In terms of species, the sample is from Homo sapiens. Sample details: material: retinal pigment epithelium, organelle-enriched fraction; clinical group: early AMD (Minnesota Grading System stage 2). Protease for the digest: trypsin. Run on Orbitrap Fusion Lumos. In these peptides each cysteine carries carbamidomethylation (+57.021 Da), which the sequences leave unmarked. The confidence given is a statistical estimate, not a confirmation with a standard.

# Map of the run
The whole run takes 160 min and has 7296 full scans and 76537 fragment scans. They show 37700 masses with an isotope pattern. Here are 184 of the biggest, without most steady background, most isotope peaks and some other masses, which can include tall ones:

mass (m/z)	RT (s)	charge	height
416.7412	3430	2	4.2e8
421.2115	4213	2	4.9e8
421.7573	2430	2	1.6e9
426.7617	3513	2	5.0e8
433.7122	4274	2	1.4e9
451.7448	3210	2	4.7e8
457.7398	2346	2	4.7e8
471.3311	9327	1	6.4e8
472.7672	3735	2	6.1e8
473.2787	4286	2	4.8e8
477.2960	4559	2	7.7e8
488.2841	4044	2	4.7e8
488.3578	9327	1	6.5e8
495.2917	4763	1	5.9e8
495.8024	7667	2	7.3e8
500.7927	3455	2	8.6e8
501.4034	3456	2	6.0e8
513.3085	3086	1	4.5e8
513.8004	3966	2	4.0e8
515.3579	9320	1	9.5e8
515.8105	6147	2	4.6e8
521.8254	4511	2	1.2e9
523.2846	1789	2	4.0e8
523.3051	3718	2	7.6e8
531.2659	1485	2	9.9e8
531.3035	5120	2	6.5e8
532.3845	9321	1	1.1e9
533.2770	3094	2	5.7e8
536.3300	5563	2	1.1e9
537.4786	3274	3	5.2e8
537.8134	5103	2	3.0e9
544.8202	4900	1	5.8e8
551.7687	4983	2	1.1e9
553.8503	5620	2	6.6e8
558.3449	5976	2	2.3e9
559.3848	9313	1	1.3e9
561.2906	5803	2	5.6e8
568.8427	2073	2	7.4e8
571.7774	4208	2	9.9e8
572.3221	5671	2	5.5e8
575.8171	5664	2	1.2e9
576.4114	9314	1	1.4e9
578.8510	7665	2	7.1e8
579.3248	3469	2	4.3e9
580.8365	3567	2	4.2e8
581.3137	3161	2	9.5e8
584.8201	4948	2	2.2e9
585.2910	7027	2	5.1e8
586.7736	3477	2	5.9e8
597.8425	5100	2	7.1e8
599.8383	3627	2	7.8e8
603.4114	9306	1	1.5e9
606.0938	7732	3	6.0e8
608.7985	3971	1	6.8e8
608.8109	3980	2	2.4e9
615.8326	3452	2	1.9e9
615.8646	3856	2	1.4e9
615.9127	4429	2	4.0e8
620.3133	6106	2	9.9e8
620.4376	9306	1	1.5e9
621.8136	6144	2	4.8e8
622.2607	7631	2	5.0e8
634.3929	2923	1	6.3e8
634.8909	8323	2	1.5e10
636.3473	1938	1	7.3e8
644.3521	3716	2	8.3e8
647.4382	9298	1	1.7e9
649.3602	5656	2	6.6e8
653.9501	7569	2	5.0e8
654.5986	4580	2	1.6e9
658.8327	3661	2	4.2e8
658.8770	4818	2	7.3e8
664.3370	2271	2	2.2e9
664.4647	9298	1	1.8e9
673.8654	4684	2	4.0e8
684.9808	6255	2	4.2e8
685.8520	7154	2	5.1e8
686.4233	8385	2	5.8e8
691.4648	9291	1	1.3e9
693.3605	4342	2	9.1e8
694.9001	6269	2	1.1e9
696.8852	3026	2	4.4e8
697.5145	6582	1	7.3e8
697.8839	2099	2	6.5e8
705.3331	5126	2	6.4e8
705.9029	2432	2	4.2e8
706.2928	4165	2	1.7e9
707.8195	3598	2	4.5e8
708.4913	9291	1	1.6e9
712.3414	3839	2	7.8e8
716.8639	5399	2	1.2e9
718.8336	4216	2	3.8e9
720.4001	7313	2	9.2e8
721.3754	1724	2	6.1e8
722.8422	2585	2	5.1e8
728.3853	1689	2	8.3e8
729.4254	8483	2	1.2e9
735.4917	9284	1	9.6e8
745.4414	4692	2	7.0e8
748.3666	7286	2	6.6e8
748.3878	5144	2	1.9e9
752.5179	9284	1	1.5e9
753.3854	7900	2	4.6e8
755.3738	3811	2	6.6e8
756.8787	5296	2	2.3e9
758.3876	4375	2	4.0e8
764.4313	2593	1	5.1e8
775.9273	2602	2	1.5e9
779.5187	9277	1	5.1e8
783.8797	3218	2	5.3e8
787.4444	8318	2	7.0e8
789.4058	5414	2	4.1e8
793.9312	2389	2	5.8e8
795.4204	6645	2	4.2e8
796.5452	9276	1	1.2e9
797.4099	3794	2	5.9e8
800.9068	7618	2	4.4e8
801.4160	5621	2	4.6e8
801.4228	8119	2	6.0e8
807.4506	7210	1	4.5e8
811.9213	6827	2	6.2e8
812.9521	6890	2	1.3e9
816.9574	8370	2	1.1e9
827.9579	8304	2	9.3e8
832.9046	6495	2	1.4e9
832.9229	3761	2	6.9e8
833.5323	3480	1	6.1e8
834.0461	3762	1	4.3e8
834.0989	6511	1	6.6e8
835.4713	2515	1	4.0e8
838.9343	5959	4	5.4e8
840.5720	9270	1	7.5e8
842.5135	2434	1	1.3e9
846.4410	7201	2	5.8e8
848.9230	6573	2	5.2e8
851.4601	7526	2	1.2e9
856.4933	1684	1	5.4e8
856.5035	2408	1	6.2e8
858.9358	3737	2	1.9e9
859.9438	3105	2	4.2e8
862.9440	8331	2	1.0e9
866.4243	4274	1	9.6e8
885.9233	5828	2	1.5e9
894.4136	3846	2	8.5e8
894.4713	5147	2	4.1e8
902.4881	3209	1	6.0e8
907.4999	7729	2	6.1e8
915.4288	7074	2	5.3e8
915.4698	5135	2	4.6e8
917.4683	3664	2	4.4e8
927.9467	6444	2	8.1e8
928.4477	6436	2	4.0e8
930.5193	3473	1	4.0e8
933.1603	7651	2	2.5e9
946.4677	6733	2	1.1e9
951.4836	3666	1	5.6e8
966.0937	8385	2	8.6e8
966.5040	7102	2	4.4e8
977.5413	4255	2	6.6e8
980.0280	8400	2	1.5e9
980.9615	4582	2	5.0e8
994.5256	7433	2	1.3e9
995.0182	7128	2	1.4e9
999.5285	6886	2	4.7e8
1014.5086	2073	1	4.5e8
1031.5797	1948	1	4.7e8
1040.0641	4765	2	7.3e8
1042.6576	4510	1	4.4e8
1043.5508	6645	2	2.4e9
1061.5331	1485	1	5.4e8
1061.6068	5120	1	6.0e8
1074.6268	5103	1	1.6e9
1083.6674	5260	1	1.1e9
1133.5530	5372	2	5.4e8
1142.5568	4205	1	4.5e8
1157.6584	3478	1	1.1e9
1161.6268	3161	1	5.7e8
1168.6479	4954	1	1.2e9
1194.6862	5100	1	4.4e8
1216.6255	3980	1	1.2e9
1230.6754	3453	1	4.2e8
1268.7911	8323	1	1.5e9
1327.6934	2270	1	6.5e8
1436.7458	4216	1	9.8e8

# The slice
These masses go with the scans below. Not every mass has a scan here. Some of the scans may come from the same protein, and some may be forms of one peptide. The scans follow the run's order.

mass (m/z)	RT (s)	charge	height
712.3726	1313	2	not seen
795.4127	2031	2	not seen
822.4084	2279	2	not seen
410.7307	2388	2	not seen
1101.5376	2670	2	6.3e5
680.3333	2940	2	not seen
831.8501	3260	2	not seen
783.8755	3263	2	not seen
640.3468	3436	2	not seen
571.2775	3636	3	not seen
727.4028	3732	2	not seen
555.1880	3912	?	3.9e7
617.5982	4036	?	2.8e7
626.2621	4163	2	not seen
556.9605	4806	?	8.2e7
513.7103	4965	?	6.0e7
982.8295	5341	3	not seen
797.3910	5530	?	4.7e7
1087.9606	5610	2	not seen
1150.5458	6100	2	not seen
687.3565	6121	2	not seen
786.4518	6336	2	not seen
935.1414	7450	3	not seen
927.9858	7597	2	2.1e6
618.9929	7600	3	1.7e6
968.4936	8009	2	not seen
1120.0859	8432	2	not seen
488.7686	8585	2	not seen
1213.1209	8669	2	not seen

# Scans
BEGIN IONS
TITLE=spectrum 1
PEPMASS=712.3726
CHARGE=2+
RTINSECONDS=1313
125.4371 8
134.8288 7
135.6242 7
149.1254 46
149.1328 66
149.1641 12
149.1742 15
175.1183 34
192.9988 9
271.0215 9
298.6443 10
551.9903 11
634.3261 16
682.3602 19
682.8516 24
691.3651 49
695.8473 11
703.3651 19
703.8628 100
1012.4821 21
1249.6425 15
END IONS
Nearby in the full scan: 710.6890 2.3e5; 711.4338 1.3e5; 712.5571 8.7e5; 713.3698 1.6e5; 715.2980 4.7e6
Sequence: none found

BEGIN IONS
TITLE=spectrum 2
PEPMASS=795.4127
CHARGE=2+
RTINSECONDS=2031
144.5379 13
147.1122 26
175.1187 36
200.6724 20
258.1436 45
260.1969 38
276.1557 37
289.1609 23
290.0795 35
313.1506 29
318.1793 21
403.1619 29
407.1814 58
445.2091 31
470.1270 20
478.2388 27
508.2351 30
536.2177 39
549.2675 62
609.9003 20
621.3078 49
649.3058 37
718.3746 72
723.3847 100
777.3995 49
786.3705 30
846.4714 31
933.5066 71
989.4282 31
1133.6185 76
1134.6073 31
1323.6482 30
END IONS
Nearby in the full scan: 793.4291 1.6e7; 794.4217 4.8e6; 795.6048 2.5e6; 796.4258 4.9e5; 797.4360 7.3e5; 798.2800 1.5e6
Sequence: GSPSQSLSKPITMEK - 99%
Source protein: Neuron navigator 3 (NAV3, Q8IVL0)
Peak annotations: 147.1122 [y_1+], 276.1557 [y_2+], 508.2351 [y_4+], 718.3746 [y_6+], 846.4714 [y_7+], 933.5066 [y_8+], 1133.6185 [y_10+], 723.3847 [y_13++], 258.1436 [y_2-H2O+], 313.1506 [int PSQ]

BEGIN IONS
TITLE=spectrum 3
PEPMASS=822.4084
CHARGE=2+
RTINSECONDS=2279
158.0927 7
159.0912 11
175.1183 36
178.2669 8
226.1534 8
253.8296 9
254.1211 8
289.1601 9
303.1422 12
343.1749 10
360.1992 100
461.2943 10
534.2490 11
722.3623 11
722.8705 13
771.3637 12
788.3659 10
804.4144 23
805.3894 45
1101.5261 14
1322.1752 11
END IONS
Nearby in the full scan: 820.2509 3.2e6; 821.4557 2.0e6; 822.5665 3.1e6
Sequence: no reliable match

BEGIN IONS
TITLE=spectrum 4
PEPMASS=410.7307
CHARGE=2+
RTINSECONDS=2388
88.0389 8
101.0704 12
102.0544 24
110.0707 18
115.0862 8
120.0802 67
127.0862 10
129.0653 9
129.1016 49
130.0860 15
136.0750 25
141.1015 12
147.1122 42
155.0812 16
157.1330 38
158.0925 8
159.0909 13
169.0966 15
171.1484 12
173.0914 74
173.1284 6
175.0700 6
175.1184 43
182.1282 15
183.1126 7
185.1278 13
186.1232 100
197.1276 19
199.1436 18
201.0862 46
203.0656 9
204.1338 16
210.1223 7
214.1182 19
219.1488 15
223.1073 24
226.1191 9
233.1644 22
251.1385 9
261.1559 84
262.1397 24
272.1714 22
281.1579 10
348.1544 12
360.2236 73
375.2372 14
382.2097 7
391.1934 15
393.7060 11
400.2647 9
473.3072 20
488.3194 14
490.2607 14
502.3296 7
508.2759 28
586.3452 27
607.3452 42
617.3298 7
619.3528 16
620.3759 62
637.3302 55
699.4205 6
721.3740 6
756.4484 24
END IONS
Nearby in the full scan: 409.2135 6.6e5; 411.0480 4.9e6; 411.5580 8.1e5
Sequence: AEFIVGGK - 99%
Source protein: Casein kinase I isoform alpha (CSNK1A1, P48729)
Peak annotations: 147.1122 [y_1+], 204.1338 [y_2+], 261.1559 [y_3+], 360.2236 [y_4+], 473.3072 [y_5+], 620.3759 [y_6+], 201.0862 [b_2+], 348.1544 [b_3+], 617.3298 [b_6+], 129.1016 [y_1-H2O+], 130.0860 [y_1-NH3+], 186.1232 [y_2-H2O+], 173.0914 [a_2+], 214.1182 [int VGG], 102.0544 [immonium E], 120.0802 [immonium F]

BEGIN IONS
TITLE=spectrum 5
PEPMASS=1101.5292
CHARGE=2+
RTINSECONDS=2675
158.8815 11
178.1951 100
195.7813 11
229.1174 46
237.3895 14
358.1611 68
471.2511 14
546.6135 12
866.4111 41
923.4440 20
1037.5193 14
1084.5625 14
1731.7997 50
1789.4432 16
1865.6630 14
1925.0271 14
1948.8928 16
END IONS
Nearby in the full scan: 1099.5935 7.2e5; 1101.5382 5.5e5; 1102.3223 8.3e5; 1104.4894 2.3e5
Sequence: VEELPGDSGVEFTHDESVKK - 60%
Source protein: F-box only protein 2 (FBXO2, Q9UK22), if the peptide is right
Peak annotations: 1731.7997 [y_16+], 866.4111 [y_16++], 229.1174 [b_2+], 358.1611 [b_3+], 471.2511 [b_4+]

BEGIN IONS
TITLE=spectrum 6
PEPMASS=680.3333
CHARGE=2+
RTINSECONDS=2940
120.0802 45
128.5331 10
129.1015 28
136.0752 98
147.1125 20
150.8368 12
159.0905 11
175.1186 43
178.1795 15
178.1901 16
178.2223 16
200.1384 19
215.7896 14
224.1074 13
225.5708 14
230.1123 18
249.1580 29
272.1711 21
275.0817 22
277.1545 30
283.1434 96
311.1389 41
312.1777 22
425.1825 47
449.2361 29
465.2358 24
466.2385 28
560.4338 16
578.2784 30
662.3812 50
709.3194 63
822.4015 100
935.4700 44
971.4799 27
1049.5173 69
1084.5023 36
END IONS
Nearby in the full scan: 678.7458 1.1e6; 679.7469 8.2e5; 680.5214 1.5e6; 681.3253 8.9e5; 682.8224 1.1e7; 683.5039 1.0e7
Sequence: YFNLLMEHHR - 99%
Source protein: Neuron navigator 3 (NAV3, Q8IVL0)
Peak annotations: 175.1186 [y_1+], 312.1777 [y_2+], 449.2361 [y_3+], 578.2784 [y_4+], 709.3194 [y_5+], 822.4015 [y_6+], 311.1389 [b_2+], 425.1825 [b_3+], 283.1434 [a_2+], 120.0802 [immonium F], 136.0752 [immonium Y]

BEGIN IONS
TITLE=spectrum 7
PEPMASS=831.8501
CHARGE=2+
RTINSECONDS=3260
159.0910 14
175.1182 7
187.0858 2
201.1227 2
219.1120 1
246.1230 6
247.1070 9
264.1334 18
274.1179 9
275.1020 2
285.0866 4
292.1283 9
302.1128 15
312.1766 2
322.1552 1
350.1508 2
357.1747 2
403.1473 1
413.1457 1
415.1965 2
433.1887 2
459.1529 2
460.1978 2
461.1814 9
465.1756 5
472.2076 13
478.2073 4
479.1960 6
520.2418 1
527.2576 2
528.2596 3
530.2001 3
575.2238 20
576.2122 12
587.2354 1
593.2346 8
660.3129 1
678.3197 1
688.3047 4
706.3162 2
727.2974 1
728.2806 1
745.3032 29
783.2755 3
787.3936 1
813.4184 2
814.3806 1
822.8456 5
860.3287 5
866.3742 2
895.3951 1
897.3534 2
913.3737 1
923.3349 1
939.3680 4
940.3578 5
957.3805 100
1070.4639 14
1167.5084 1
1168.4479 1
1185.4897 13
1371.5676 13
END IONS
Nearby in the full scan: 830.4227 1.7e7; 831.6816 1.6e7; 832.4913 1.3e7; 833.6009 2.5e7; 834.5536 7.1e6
Sequence: QYWDIPDGTDCHR - 99%
Source protein: NADH dehydrogenase [ubiquinone] 1 alpha subcomplex subunit 11 (NDUFA11, Q86Y39)
Peak annotations: 175.1182 [y_1+], 312.1766 [y_2+], 472.2076 [y_3+], 587.2354 [y_4+], 745.3032 [y_6+], 860.3287 [y_7+], 957.3805 [y_8+], 479.1960 [y_8++], 1070.4639 [y_9+], 1185.4897 [y_10+], 1371.5676 [y_11+], 292.1283 [b_2+], 478.2073 [b_3+], 593.2346 [b_4+], 706.3162 [b_5+], 727.2974 [y_6-H2O+], 728.2806 [y_6-NH3+], 939.3680 [y_8-H2O+], 940.3578 [y_8-NH3+], 274.1179 [b_2-H2O+], 275.1020 [b_2-NH3+], 460.1978 [b_3-H2O+], 461.1814 [b_3-NH3+], 575.2238 [b_4-H2O+], 576.2122 [b_4-NH3+], 688.3047 [b_5-H2O+], 264.1334 [a_2+], 678.3197 [a_5+], 822.8456 [precursor-H2O++], 302.1128 [int WD], 322.1552 [int YW-CO], 350.1508 [int YW], 415.1965 [int WDI], 465.1756 [int YWD], 159.0910 [immonium W]

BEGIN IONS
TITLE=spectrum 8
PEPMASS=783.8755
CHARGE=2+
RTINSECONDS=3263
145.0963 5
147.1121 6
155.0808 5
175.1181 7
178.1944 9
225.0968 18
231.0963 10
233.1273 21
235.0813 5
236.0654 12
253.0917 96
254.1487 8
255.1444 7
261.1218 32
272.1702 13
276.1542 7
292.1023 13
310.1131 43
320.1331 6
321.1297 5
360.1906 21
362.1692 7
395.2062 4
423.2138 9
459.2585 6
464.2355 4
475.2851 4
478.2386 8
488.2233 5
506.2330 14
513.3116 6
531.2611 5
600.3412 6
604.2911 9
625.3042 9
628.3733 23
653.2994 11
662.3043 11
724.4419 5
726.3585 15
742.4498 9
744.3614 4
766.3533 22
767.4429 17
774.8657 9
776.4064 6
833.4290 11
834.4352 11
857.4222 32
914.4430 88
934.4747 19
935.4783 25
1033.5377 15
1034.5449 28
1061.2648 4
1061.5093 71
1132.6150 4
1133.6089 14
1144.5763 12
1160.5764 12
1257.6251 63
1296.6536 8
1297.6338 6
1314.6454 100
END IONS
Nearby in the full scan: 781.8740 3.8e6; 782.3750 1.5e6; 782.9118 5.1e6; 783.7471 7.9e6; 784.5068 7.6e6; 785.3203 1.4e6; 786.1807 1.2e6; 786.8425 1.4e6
Sequence: DHGPVFGPCSQLPR - 99%
Source protein: Retinaldehyde-binding protein 1 (RLBP1, P12271)
Peak annotations: 175.1181 [y_1+], 272.1702 [y_2+], 513.3116 [y_4+], 600.3412 [y_5+], 857.4222 [y_7+], 914.4430 [y_8+], 1061.5093 [y_9+], 531.2611 [y_9++], 1160.5764 [y_10+], 1257.6251 [y_11+], 1314.6454 [y_12+], 726.3585 [y_13++], 253.0917 [b_2+], 310.1131 [b_3+], 506.2330 [b_5+], 653.2994 [b_6+], 255.1444 [y_2-NH3+], 1296.6536 [y_12-H2O+], 1297.6338 [y_12-NH3+], 235.0813 [b_2-H2O+], 292.1023 [b_3-H2O+], 488.2233 [b_5-H2O+], 225.0968 [a_2+], 478.2386 [a_5+], 625.3042 [a_6+], 774.8657 [precursor-H2O++], 155.0808 [int GP], 254.1487 [int GPV]
Likely co-fragmented peptide: TAPYVVTGSVDQTVK [z=2] - 147.1121 [y_1+], 475.2851 [y_4+], 776.4064 [y_7+], 833.4290 [y_8+], 934.4747 [y_9+], 1033.5377 [y_10+], 1132.6150 [y_11+]

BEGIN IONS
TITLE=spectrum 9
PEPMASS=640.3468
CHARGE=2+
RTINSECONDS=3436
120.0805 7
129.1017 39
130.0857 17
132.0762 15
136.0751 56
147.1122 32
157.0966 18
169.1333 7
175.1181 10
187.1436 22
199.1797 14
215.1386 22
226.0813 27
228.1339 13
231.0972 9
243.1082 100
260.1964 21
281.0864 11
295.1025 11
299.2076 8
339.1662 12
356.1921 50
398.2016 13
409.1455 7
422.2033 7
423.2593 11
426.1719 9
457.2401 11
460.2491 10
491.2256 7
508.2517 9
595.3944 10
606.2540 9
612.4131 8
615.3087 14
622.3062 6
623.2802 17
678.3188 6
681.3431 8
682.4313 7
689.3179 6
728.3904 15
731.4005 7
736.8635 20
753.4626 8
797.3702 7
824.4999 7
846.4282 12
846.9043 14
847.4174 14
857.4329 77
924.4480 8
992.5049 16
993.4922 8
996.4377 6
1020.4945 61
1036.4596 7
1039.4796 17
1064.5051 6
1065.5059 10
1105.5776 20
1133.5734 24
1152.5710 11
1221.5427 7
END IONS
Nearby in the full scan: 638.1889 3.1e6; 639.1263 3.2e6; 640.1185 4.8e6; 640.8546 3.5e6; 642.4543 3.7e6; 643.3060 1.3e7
Sequence: TRDELIEYIK - 99%
Source protein: Coiled-coil domain-containing protein 91 (CCDC91, Q7Z6B0)
Peak annotations: 147.1122 [y_1+], 260.1964 [y_2+], 423.2593 [y_3+], 615.3087 [b_5+], 728.3904 [b_6+], 857.4329 [b_7+], 1020.4945 [b_8+], 1133.5734 [b_9+], 129.1017 [y_1-H2O+], 130.0857 [y_1-NH3+], 992.5049 [a_8+], 1105.5776 [a_9+], 136.0751 [immonium Y]

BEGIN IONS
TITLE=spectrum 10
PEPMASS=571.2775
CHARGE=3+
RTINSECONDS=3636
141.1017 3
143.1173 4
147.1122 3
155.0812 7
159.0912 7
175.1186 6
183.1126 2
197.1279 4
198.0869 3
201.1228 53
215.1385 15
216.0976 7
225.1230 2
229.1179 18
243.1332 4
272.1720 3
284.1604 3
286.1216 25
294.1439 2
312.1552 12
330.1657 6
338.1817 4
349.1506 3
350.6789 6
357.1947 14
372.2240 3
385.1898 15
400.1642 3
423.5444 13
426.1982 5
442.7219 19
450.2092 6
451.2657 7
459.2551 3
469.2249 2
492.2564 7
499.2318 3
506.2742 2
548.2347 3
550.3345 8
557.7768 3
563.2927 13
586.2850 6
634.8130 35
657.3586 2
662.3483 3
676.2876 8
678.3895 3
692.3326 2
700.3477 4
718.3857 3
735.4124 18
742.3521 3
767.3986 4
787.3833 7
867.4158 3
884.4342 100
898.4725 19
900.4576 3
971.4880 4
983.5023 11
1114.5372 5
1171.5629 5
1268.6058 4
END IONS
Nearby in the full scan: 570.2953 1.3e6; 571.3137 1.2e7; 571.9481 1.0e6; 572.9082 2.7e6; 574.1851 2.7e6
Sequence: DLTNPGMVPSHGFSPR - 99%
Source protein: Integral membrane protein GPR137B (GPR137B, O60478)
Peak annotations: 175.1186 [y_1+], 272.1720 [y_2+], 506.2742 [y_4+], 563.2927 [y_5+], 700.3477 [y_6+], 350.6789 [y_6++], 787.3833 [y_7+], 884.4342 [y_8+], 442.7219 [y_8++], 983.5023 [y_9+], 492.2564 [y_9++], 1114.5372 [y_10+], 557.7768 [y_10++], 1171.5629 [y_11+], 586.2850 [y_11++], 1268.6058 [y_12+], 634.8130 [y_12++], 742.3521 [y_14++], 229.1179 [b_2+], 330.1657 [b_3+], 385.1898 [y_7-H2O++], 867.4158 [y_8-NH3+], 312.1552 [b_3-H2O+], 426.1982 [b_4-H2O+], 201.1228 [a_2+], 155.0812 [int PG], 197.1279 [int VP], 198.0869 [int TN-H2O], 215.1385 [int LT], 216.0976 [int TN], 284.1604 [int VPS], 286.1216 [int PGM], 400.1642 [int NPGM]

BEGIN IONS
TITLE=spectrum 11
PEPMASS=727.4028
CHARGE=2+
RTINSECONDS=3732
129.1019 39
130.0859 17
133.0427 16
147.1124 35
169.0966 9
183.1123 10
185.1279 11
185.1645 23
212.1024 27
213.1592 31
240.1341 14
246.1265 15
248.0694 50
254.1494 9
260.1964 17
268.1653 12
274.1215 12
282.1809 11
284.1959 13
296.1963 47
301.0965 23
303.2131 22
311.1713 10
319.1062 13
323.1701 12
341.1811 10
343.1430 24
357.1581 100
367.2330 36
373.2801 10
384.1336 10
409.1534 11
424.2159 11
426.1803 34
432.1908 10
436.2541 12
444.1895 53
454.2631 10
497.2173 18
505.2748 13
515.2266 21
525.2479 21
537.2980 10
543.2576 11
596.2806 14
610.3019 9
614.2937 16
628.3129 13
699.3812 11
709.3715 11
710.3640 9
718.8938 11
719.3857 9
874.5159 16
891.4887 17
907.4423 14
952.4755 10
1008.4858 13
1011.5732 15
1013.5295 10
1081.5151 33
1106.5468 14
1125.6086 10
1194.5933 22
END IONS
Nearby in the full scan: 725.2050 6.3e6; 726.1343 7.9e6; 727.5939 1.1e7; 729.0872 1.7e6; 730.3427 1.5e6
Sequence: GSLANHTSIAELIK - 99%
Source protein: Vacuolar protein sorting-associated protein 33A (VPS33A, Q96AX1)
Peak annotations: 147.1124 [y_1+], 260.1964 [y_2+], 373.2801 [y_3+], 874.5159 [y_8+], 1011.5732 [y_9+], 1125.6086 [y_10+], 952.4755 [b_10+], 1081.5151 [b_11+], 1194.5933 [b_12+], 129.1019 [y_1-H2O+], 130.0859 [y_1-NH3+], 240.1341 [b_3-H2O+], 311.1713 [b_4-H2O+], 718.8938 [precursor-NH3++]

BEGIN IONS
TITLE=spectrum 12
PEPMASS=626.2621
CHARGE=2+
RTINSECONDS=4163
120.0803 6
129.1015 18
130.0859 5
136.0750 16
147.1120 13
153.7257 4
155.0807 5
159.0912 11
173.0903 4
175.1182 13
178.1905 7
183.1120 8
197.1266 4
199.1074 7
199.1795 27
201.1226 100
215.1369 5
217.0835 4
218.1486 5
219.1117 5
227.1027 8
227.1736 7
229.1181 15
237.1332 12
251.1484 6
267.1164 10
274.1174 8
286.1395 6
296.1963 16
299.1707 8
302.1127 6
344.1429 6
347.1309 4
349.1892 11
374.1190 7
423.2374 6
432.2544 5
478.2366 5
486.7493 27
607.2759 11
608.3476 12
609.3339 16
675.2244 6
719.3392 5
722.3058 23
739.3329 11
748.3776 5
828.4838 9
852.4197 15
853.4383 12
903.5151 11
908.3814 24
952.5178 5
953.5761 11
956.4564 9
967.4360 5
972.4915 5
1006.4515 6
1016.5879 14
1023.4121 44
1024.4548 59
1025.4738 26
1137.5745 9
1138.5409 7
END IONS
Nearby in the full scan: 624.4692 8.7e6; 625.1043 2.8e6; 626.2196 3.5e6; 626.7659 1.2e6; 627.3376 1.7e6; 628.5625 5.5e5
Sequence: DLDWDEEMAK - 99%
Source protein: Acyl-CoA synthetase short-chain family member 3, mitochondrial (ACSS3, Q9H6R3)
Peak annotations: 147.1120 [y_1+], 218.1486 [y_2+], 349.1892 [y_3+], 478.2366 [y_4+], 607.2759 [y_5+], 722.3058 [y_6+], 908.3814 [y_7+], 1023.4121 [y_8+], 229.1181 [b_2+], 344.1429 [b_3+], 129.1015 [y_1-H2O+], 130.0859 [y_1-NH3+], 201.1226 [a_2+], 374.1190 [int DEE], 159.0912 [immonium W]

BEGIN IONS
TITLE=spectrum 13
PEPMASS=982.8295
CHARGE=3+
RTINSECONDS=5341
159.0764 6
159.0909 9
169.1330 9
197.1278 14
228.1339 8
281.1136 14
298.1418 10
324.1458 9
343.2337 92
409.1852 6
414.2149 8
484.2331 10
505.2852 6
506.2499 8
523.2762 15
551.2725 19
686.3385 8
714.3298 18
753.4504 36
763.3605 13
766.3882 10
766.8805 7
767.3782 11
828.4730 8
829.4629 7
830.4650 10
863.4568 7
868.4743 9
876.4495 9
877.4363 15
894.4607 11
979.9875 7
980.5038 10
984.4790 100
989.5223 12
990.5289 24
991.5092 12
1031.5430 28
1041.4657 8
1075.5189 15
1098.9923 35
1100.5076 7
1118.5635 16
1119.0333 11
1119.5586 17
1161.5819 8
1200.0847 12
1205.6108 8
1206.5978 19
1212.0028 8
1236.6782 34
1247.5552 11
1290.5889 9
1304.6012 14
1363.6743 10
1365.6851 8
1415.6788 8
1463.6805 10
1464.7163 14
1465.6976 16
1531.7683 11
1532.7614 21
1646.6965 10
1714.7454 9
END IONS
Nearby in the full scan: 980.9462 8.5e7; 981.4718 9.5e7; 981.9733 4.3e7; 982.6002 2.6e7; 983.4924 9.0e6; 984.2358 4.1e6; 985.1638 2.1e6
Sequence: SFGDKDLILPNGGTPAGTSSPASSSSLLNR - 90%
Source protein: Sorting nexin-30 (SNX30, Q5VWJ9)
Peak annotations: 863.4568 [y_8+], 1031.5430 [y_10+], 1118.5635 [y_11+], 1205.6108 [y_12+], 1363.6743 [y_14+], 1531.7683 [y_16+], 766.3882 [y_16++], 763.3605 [b_7+], 876.4495 [b_8+], 989.5223 [b_9+], 551.2725 [y_11-NH3++], 1119.5586 [y_11+ 13C]

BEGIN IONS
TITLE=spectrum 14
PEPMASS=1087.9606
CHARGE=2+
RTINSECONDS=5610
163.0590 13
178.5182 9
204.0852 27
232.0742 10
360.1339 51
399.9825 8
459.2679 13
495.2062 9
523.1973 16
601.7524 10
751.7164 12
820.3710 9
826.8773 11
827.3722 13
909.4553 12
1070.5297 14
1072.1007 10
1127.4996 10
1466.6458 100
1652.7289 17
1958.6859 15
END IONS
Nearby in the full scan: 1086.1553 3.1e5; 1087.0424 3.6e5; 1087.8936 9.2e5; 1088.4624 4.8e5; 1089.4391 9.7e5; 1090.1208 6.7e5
Sequence: CAQYWPDQGCWTYGNIR - 90%
Source protein: Receptor-type tyrosine-protein phosphatase alpha (PTPRA, P18433)
Peak annotations: 459.2679 [y_4+], 909.4553 [y_7+], 1466.6458 [y_12+], 1652.7289 [y_13+], 232.0742 [b_2+], 360.1339 [b_3+], 523.1973 [b_4+], 495.2062 [a_4+]

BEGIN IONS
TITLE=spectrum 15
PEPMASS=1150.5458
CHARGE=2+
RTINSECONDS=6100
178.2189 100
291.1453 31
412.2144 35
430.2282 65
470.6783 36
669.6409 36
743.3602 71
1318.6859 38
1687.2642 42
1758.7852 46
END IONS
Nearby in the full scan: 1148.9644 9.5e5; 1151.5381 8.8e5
Sequence: MAIQVDKFNFESFPESPGEK - 60%
Source protein: Trafficking protein particle complex subunit 9 (TRAPPC9, Q96Q05), if the peptide is right
Peak annotations: 430.2282 [y_4+], 743.3602 [y_7+], 412.2144 [y_4-H2O+]

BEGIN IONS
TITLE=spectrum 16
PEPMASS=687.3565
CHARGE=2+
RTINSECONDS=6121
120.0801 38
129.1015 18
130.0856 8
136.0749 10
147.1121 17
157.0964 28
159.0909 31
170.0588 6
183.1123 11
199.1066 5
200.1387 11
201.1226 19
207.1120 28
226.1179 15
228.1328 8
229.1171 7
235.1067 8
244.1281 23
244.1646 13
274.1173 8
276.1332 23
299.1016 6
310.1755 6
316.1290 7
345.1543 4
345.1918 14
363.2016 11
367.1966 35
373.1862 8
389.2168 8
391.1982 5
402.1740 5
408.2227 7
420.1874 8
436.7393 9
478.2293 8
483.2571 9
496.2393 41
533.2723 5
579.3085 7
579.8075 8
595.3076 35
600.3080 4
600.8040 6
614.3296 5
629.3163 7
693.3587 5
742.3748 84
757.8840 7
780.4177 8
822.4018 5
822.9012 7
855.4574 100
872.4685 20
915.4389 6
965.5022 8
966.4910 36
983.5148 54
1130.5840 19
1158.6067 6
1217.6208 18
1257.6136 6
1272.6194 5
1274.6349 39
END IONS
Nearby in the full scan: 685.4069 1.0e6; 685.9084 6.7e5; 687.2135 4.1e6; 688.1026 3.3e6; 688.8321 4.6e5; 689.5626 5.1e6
Sequence: VGSFQLFVEGYK - 99%
Source protein: Phosphatidylinositol 4-kinase type 2-alpha (PI4K2A, Q9BTU6)
Peak annotations: 147.1121 [y_1+], 310.1755 [y_2+], 367.1966 [y_3+], 496.2393 [y_4+], 595.3076 [y_5+], 742.3748 [y_6+], 855.4574 [y_7+], 983.5148 [y_8+], 1130.5840 [y_9+], 1217.6208 [y_10+], 1274.6349 [y_11+], 157.0964 [b_2+], 244.1281 [b_3+], 391.1982 [b_4+], 130.0856 [y_1-NH3+], 478.2293 [y_4-H2O+], 965.5022 [y_8-H2O+], 966.4910 [y_8-NH3+], 483.2571 [y_8-H2O++], 600.3080 [y_10-H2O++], 600.8040 [y_10-NH3++], 1257.6136 [y_11-NH3+], 226.1179 [b_3-H2O+], 373.1862 [b_4-H2O+], 614.3296 [b_6-H2O+], 129.1015 [a_2+], 363.2016 [a_4+], 201.1226 [int VE-CO], 207.1120 [int SF-CO], 229.1171 [int VE], 235.1067 [int SF], 276.1332 [int FQ], 389.2168 [int FQL], 420.1874 [int GSFQ], 120.0801 [immonium F], 136.0749 [immonium Y]

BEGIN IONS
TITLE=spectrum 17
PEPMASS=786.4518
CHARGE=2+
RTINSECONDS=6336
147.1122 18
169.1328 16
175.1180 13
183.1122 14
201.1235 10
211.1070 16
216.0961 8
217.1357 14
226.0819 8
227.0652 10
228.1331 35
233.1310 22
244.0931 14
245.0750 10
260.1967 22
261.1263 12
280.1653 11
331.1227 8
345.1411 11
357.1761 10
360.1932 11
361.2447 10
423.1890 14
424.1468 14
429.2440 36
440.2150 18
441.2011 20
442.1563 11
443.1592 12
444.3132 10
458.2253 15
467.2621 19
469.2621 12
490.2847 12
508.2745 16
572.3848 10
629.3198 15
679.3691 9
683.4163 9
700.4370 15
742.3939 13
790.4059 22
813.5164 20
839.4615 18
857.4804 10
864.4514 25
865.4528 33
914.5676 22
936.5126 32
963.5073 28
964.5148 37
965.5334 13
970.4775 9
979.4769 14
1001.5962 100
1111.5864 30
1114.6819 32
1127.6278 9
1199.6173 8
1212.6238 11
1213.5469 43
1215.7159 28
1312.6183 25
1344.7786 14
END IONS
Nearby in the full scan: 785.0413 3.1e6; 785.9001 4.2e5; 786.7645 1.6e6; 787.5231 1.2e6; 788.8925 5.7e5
Sequence: LNETISTLQQAILK - 99%
Source protein: Calmodulin-regulated spectrin-associated protein 1 (CAMSAP1, Q5T5Y3)
Peak annotations: 147.1122 [y_1+], 260.1967 [y_2+], 444.3132 [y_4+], 572.3848 [y_5+], 700.4370 [y_6+], 813.5164 [y_7+], 914.5676 [y_8+], 1001.5962 [y_9+], 1114.6819 [y_10+], 1215.7159 [y_11+], 1344.7786 [y_12+], 228.1331 [b_2+], 357.1761 [b_3+], 458.2253 [b_4+], 1199.6173 [b_11+], 683.4163 [y_6-NH3+], 211.1070 [b_2-NH3+], 440.2150 [b_4-H2O+], 441.2011 [b_4-NH3+], 345.1411 [int NET]

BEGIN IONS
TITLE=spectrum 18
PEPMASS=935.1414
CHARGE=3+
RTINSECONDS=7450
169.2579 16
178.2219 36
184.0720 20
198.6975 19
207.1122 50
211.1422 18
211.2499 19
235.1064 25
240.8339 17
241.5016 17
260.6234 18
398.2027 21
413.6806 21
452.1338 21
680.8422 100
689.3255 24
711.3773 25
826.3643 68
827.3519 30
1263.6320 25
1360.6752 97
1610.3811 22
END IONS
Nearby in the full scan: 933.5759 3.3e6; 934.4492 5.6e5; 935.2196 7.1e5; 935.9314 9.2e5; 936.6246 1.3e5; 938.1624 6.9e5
Sequence: SFLGSPAAGTLAELQPPVQLPAEGCHR - 60%
Source protein: Calmodulin-regulated spectrin-associated protein 1 (CAMSAP1, Q5T5Y3), if the peptide is right
Peak annotations: 826.3643 [y_7+], 413.6806 [y_7++], 1263.6320 [y_11+], 1360.6752 [y_12+], 680.8422 [y_12++], 235.1064 [b_2+], 207.1122 [a_2+], 211.1422 [int LP], 398.2027 [int PAAGT]

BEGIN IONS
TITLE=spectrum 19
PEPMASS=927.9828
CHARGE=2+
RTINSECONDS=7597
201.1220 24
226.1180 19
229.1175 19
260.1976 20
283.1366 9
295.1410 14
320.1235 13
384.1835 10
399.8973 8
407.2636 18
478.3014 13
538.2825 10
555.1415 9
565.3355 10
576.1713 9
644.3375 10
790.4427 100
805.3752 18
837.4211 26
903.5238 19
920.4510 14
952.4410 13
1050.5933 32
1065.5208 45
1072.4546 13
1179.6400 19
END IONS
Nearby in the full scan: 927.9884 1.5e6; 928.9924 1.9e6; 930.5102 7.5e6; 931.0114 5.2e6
Sequence: DLFGDKEFLPQSAFLK - 99%
Source protein: Lysosomal acid lipase/cholesteryl ester hydrolase (LIPA, P38571)
Peak annotations: 260.1976 [y_2+], 407.2636 [y_3+], 478.3014 [y_4+], 565.3355 [y_5+], 790.4427 [y_7+], 903.5238 [y_8+], 1050.5933 [y_9+], 1179.6400 [y_10+], 229.1175 [b_2+], 805.3752 [b_7+], 952.4410 [b_8+], 1065.5208 [b_9+], 201.1220 [a_2+], 226.1180 [int PQ], 320.1235 [int FGD], 384.1835 [int PQSA], 644.3375 [int PQSAFL]

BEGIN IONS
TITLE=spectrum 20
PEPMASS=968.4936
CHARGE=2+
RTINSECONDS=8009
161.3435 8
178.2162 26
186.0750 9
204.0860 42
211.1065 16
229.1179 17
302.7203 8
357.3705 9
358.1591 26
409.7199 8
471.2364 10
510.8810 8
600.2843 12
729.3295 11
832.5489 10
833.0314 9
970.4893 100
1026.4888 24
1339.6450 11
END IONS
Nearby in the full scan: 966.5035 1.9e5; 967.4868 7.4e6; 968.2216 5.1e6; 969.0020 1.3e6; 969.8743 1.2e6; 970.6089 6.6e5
Sequence: (-17.03)-QVLLVSDNNLKDYFER - 60%
Source protein: Lipoxygenase homology domain-containing protein 1 (LOXHD1, Q8IVV2), if the peptide is right
Peak annotations: 729.3295 [y_5+], 970.4893 [y_7+], 211.1065 [b_2+]

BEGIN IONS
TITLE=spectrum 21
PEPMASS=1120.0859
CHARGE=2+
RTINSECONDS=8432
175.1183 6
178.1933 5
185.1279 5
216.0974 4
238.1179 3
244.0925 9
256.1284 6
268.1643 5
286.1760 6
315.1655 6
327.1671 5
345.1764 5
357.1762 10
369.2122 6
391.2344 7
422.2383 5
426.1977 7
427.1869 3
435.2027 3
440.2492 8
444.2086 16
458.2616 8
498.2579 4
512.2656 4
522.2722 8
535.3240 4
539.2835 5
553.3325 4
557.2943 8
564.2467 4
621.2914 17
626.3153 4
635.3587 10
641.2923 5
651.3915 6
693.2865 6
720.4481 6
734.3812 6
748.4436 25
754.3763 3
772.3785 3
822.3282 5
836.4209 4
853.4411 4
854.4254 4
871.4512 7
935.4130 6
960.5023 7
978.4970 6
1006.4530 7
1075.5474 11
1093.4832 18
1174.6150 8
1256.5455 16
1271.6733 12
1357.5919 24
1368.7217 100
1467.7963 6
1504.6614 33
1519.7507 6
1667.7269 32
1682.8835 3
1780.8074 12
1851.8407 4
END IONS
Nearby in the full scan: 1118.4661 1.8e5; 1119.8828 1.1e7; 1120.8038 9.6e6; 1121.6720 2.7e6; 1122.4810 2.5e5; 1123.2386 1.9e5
Sequence: SINELSQVPPPVMLLPDDFK - 98%
Source protein: Phosphatidylinositol 5-phosphate 4-kinase type-2 gamma (PIP4K2C, Q8TBX8)
Peak annotations: 621.2914 [y_5+], 734.3812 [y_6+], 978.4970 [y_8+], 1174.6150 [y_10+], 1271.6733 [y_11+], 1368.7217 [y_12+], 1467.7963 [y_13+], 1682.8835 [y_15+], 315.1655 [b_3+], 444.2086 [b_4+], 557.2943 [b_5+], 772.3785 [b_7+], 871.4512 [b_8+], 426.1977 [b_4-H2O+], 427.1869 [b_4-NH3+], 539.2835 [b_5-H2O+], 626.3153 [b_6-H2O+], 754.3763 [b_7-H2O+], 853.4411 [b_8-H2O+], 854.4254 [b_8-NH3+], 357.1762 [int INE], 391.2344 [int VPPP], 422.2383 [int QVPP], 522.2722 [int PPPVM], 635.3587 [int PPPVML], 651.3915 [int PPVMLL]

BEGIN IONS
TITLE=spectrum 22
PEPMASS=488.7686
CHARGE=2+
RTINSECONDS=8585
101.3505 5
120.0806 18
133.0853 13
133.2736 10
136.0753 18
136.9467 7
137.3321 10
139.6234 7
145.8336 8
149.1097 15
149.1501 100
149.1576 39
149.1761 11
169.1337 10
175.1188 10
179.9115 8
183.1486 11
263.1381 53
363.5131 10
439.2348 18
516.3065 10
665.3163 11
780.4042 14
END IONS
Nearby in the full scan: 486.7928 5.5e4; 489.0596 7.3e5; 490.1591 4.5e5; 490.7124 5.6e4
Sequence: VYPTQGRR - 70%
Source protein: Protein FAM110B (FAM110B, Q8TC76), if the peptide is right
Peak annotations: 175.1188 [y_1+], 516.3065 [y_4+], 439.2348 [y_7++], 263.1381 [b_2+], 136.0753 [immonium Y]

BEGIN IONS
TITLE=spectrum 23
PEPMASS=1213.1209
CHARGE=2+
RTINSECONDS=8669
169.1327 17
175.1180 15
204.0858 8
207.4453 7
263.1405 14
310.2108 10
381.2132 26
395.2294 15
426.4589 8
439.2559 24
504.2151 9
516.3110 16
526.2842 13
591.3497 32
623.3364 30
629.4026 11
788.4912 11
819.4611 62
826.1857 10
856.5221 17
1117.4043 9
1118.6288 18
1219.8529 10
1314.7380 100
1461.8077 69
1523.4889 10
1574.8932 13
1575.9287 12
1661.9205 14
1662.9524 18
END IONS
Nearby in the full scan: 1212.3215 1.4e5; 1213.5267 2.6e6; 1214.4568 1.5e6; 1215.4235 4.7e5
Sequence: EFTGSQNSIFPVFDNLLLLDR - 90%
Source protein: Vacuolar protein sorting-associated protein 33A (VPS33A, Q96AX1)
Peak annotations: 175.1180 [y_1+], 516.3110 [y_4+], 629.4026 [y_5+], 856.5221 [y_7+], 1118.6288 [y_9+], 1314.7380 [y_11+], 1461.8077 [y_12+], 1574.8932 [y_13+], 1661.9205 [y_14+], 504.2151 [b_5-H2O+]

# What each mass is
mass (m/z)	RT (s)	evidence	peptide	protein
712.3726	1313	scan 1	unassigned	-
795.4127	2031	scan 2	GSPSQSLSKPITMEK	NAV3
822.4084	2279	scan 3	unassigned	-
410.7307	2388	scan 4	AEFIVGGK	CSNK1A1
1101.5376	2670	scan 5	VEELPGDSGVEFTHDESVKK (uncertain)	FBXO2, if the peptide is right
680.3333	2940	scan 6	YFNLLMEHHR	NAV3
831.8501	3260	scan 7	QYWDIPDGTDCHR	NDUFA11
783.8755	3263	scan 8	DHGPVFGPCSQLPR	RLBP1
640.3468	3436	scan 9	TRDELIEYIK	CCDC91
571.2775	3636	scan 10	DLTNPGMVPSHGFSPR	GPR137B
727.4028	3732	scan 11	GSLANHTSIAELIK	VPS33A
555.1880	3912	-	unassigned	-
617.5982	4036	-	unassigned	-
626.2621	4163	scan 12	DLDWDEEMAK	ACSS3
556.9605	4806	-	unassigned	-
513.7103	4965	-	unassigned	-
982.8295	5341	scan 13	SFGDKDLILPNGGTPAGTSSPASSSSLLNR	SNX30
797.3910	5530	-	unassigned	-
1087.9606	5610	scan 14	CAQYWPDQGCWTYGNIR	PTPRA
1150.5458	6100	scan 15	MAIQVDKFNFESFPESPGEK (uncertain)	TRAPPC9, if the peptide is right
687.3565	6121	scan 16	VGSFQLFVEGYK	PI4K2A
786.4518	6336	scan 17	LNETISTLQQAILK	CAMSAP1
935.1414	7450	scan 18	SFLGSPAAGTLAELQPPVQLPAEGCHR (uncertain)	CAMSAP1, if the peptide is right
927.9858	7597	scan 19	DLFGDKEFLPQSAFLK	LIPA
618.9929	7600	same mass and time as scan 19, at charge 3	DLFGDKEFLPQSAFLK	LIPA
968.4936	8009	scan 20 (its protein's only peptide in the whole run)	(-17.03)-QVLLVSDNNLKDYFER (uncertain)	LOXHD1, if the peptide is right (rests on one peptide)
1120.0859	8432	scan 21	SINELSQVPPPVMLLPDDFK	PIP4K2C
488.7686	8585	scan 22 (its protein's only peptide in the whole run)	VYPTQGRR (uncertain)	FAM110B, if the peptide is right (rests on one peptide)
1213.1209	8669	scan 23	EFTGSQNSIFPVFDNLLLLDR	VPS33A

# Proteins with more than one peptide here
- Scans 2 and 6: 2 peptides of Neuron navigator 3 (NAV3, Q8IVL0). These scans cover residues 559-573 and 2042-2051 of its 2385 residues.
- Scans 11 and 23: 2 peptides of Vacuolar protein sorting-associated protein 33A (VPS33A, Q96AX1). These scans cover residues 212-232 and 349-362 of its 596 residues.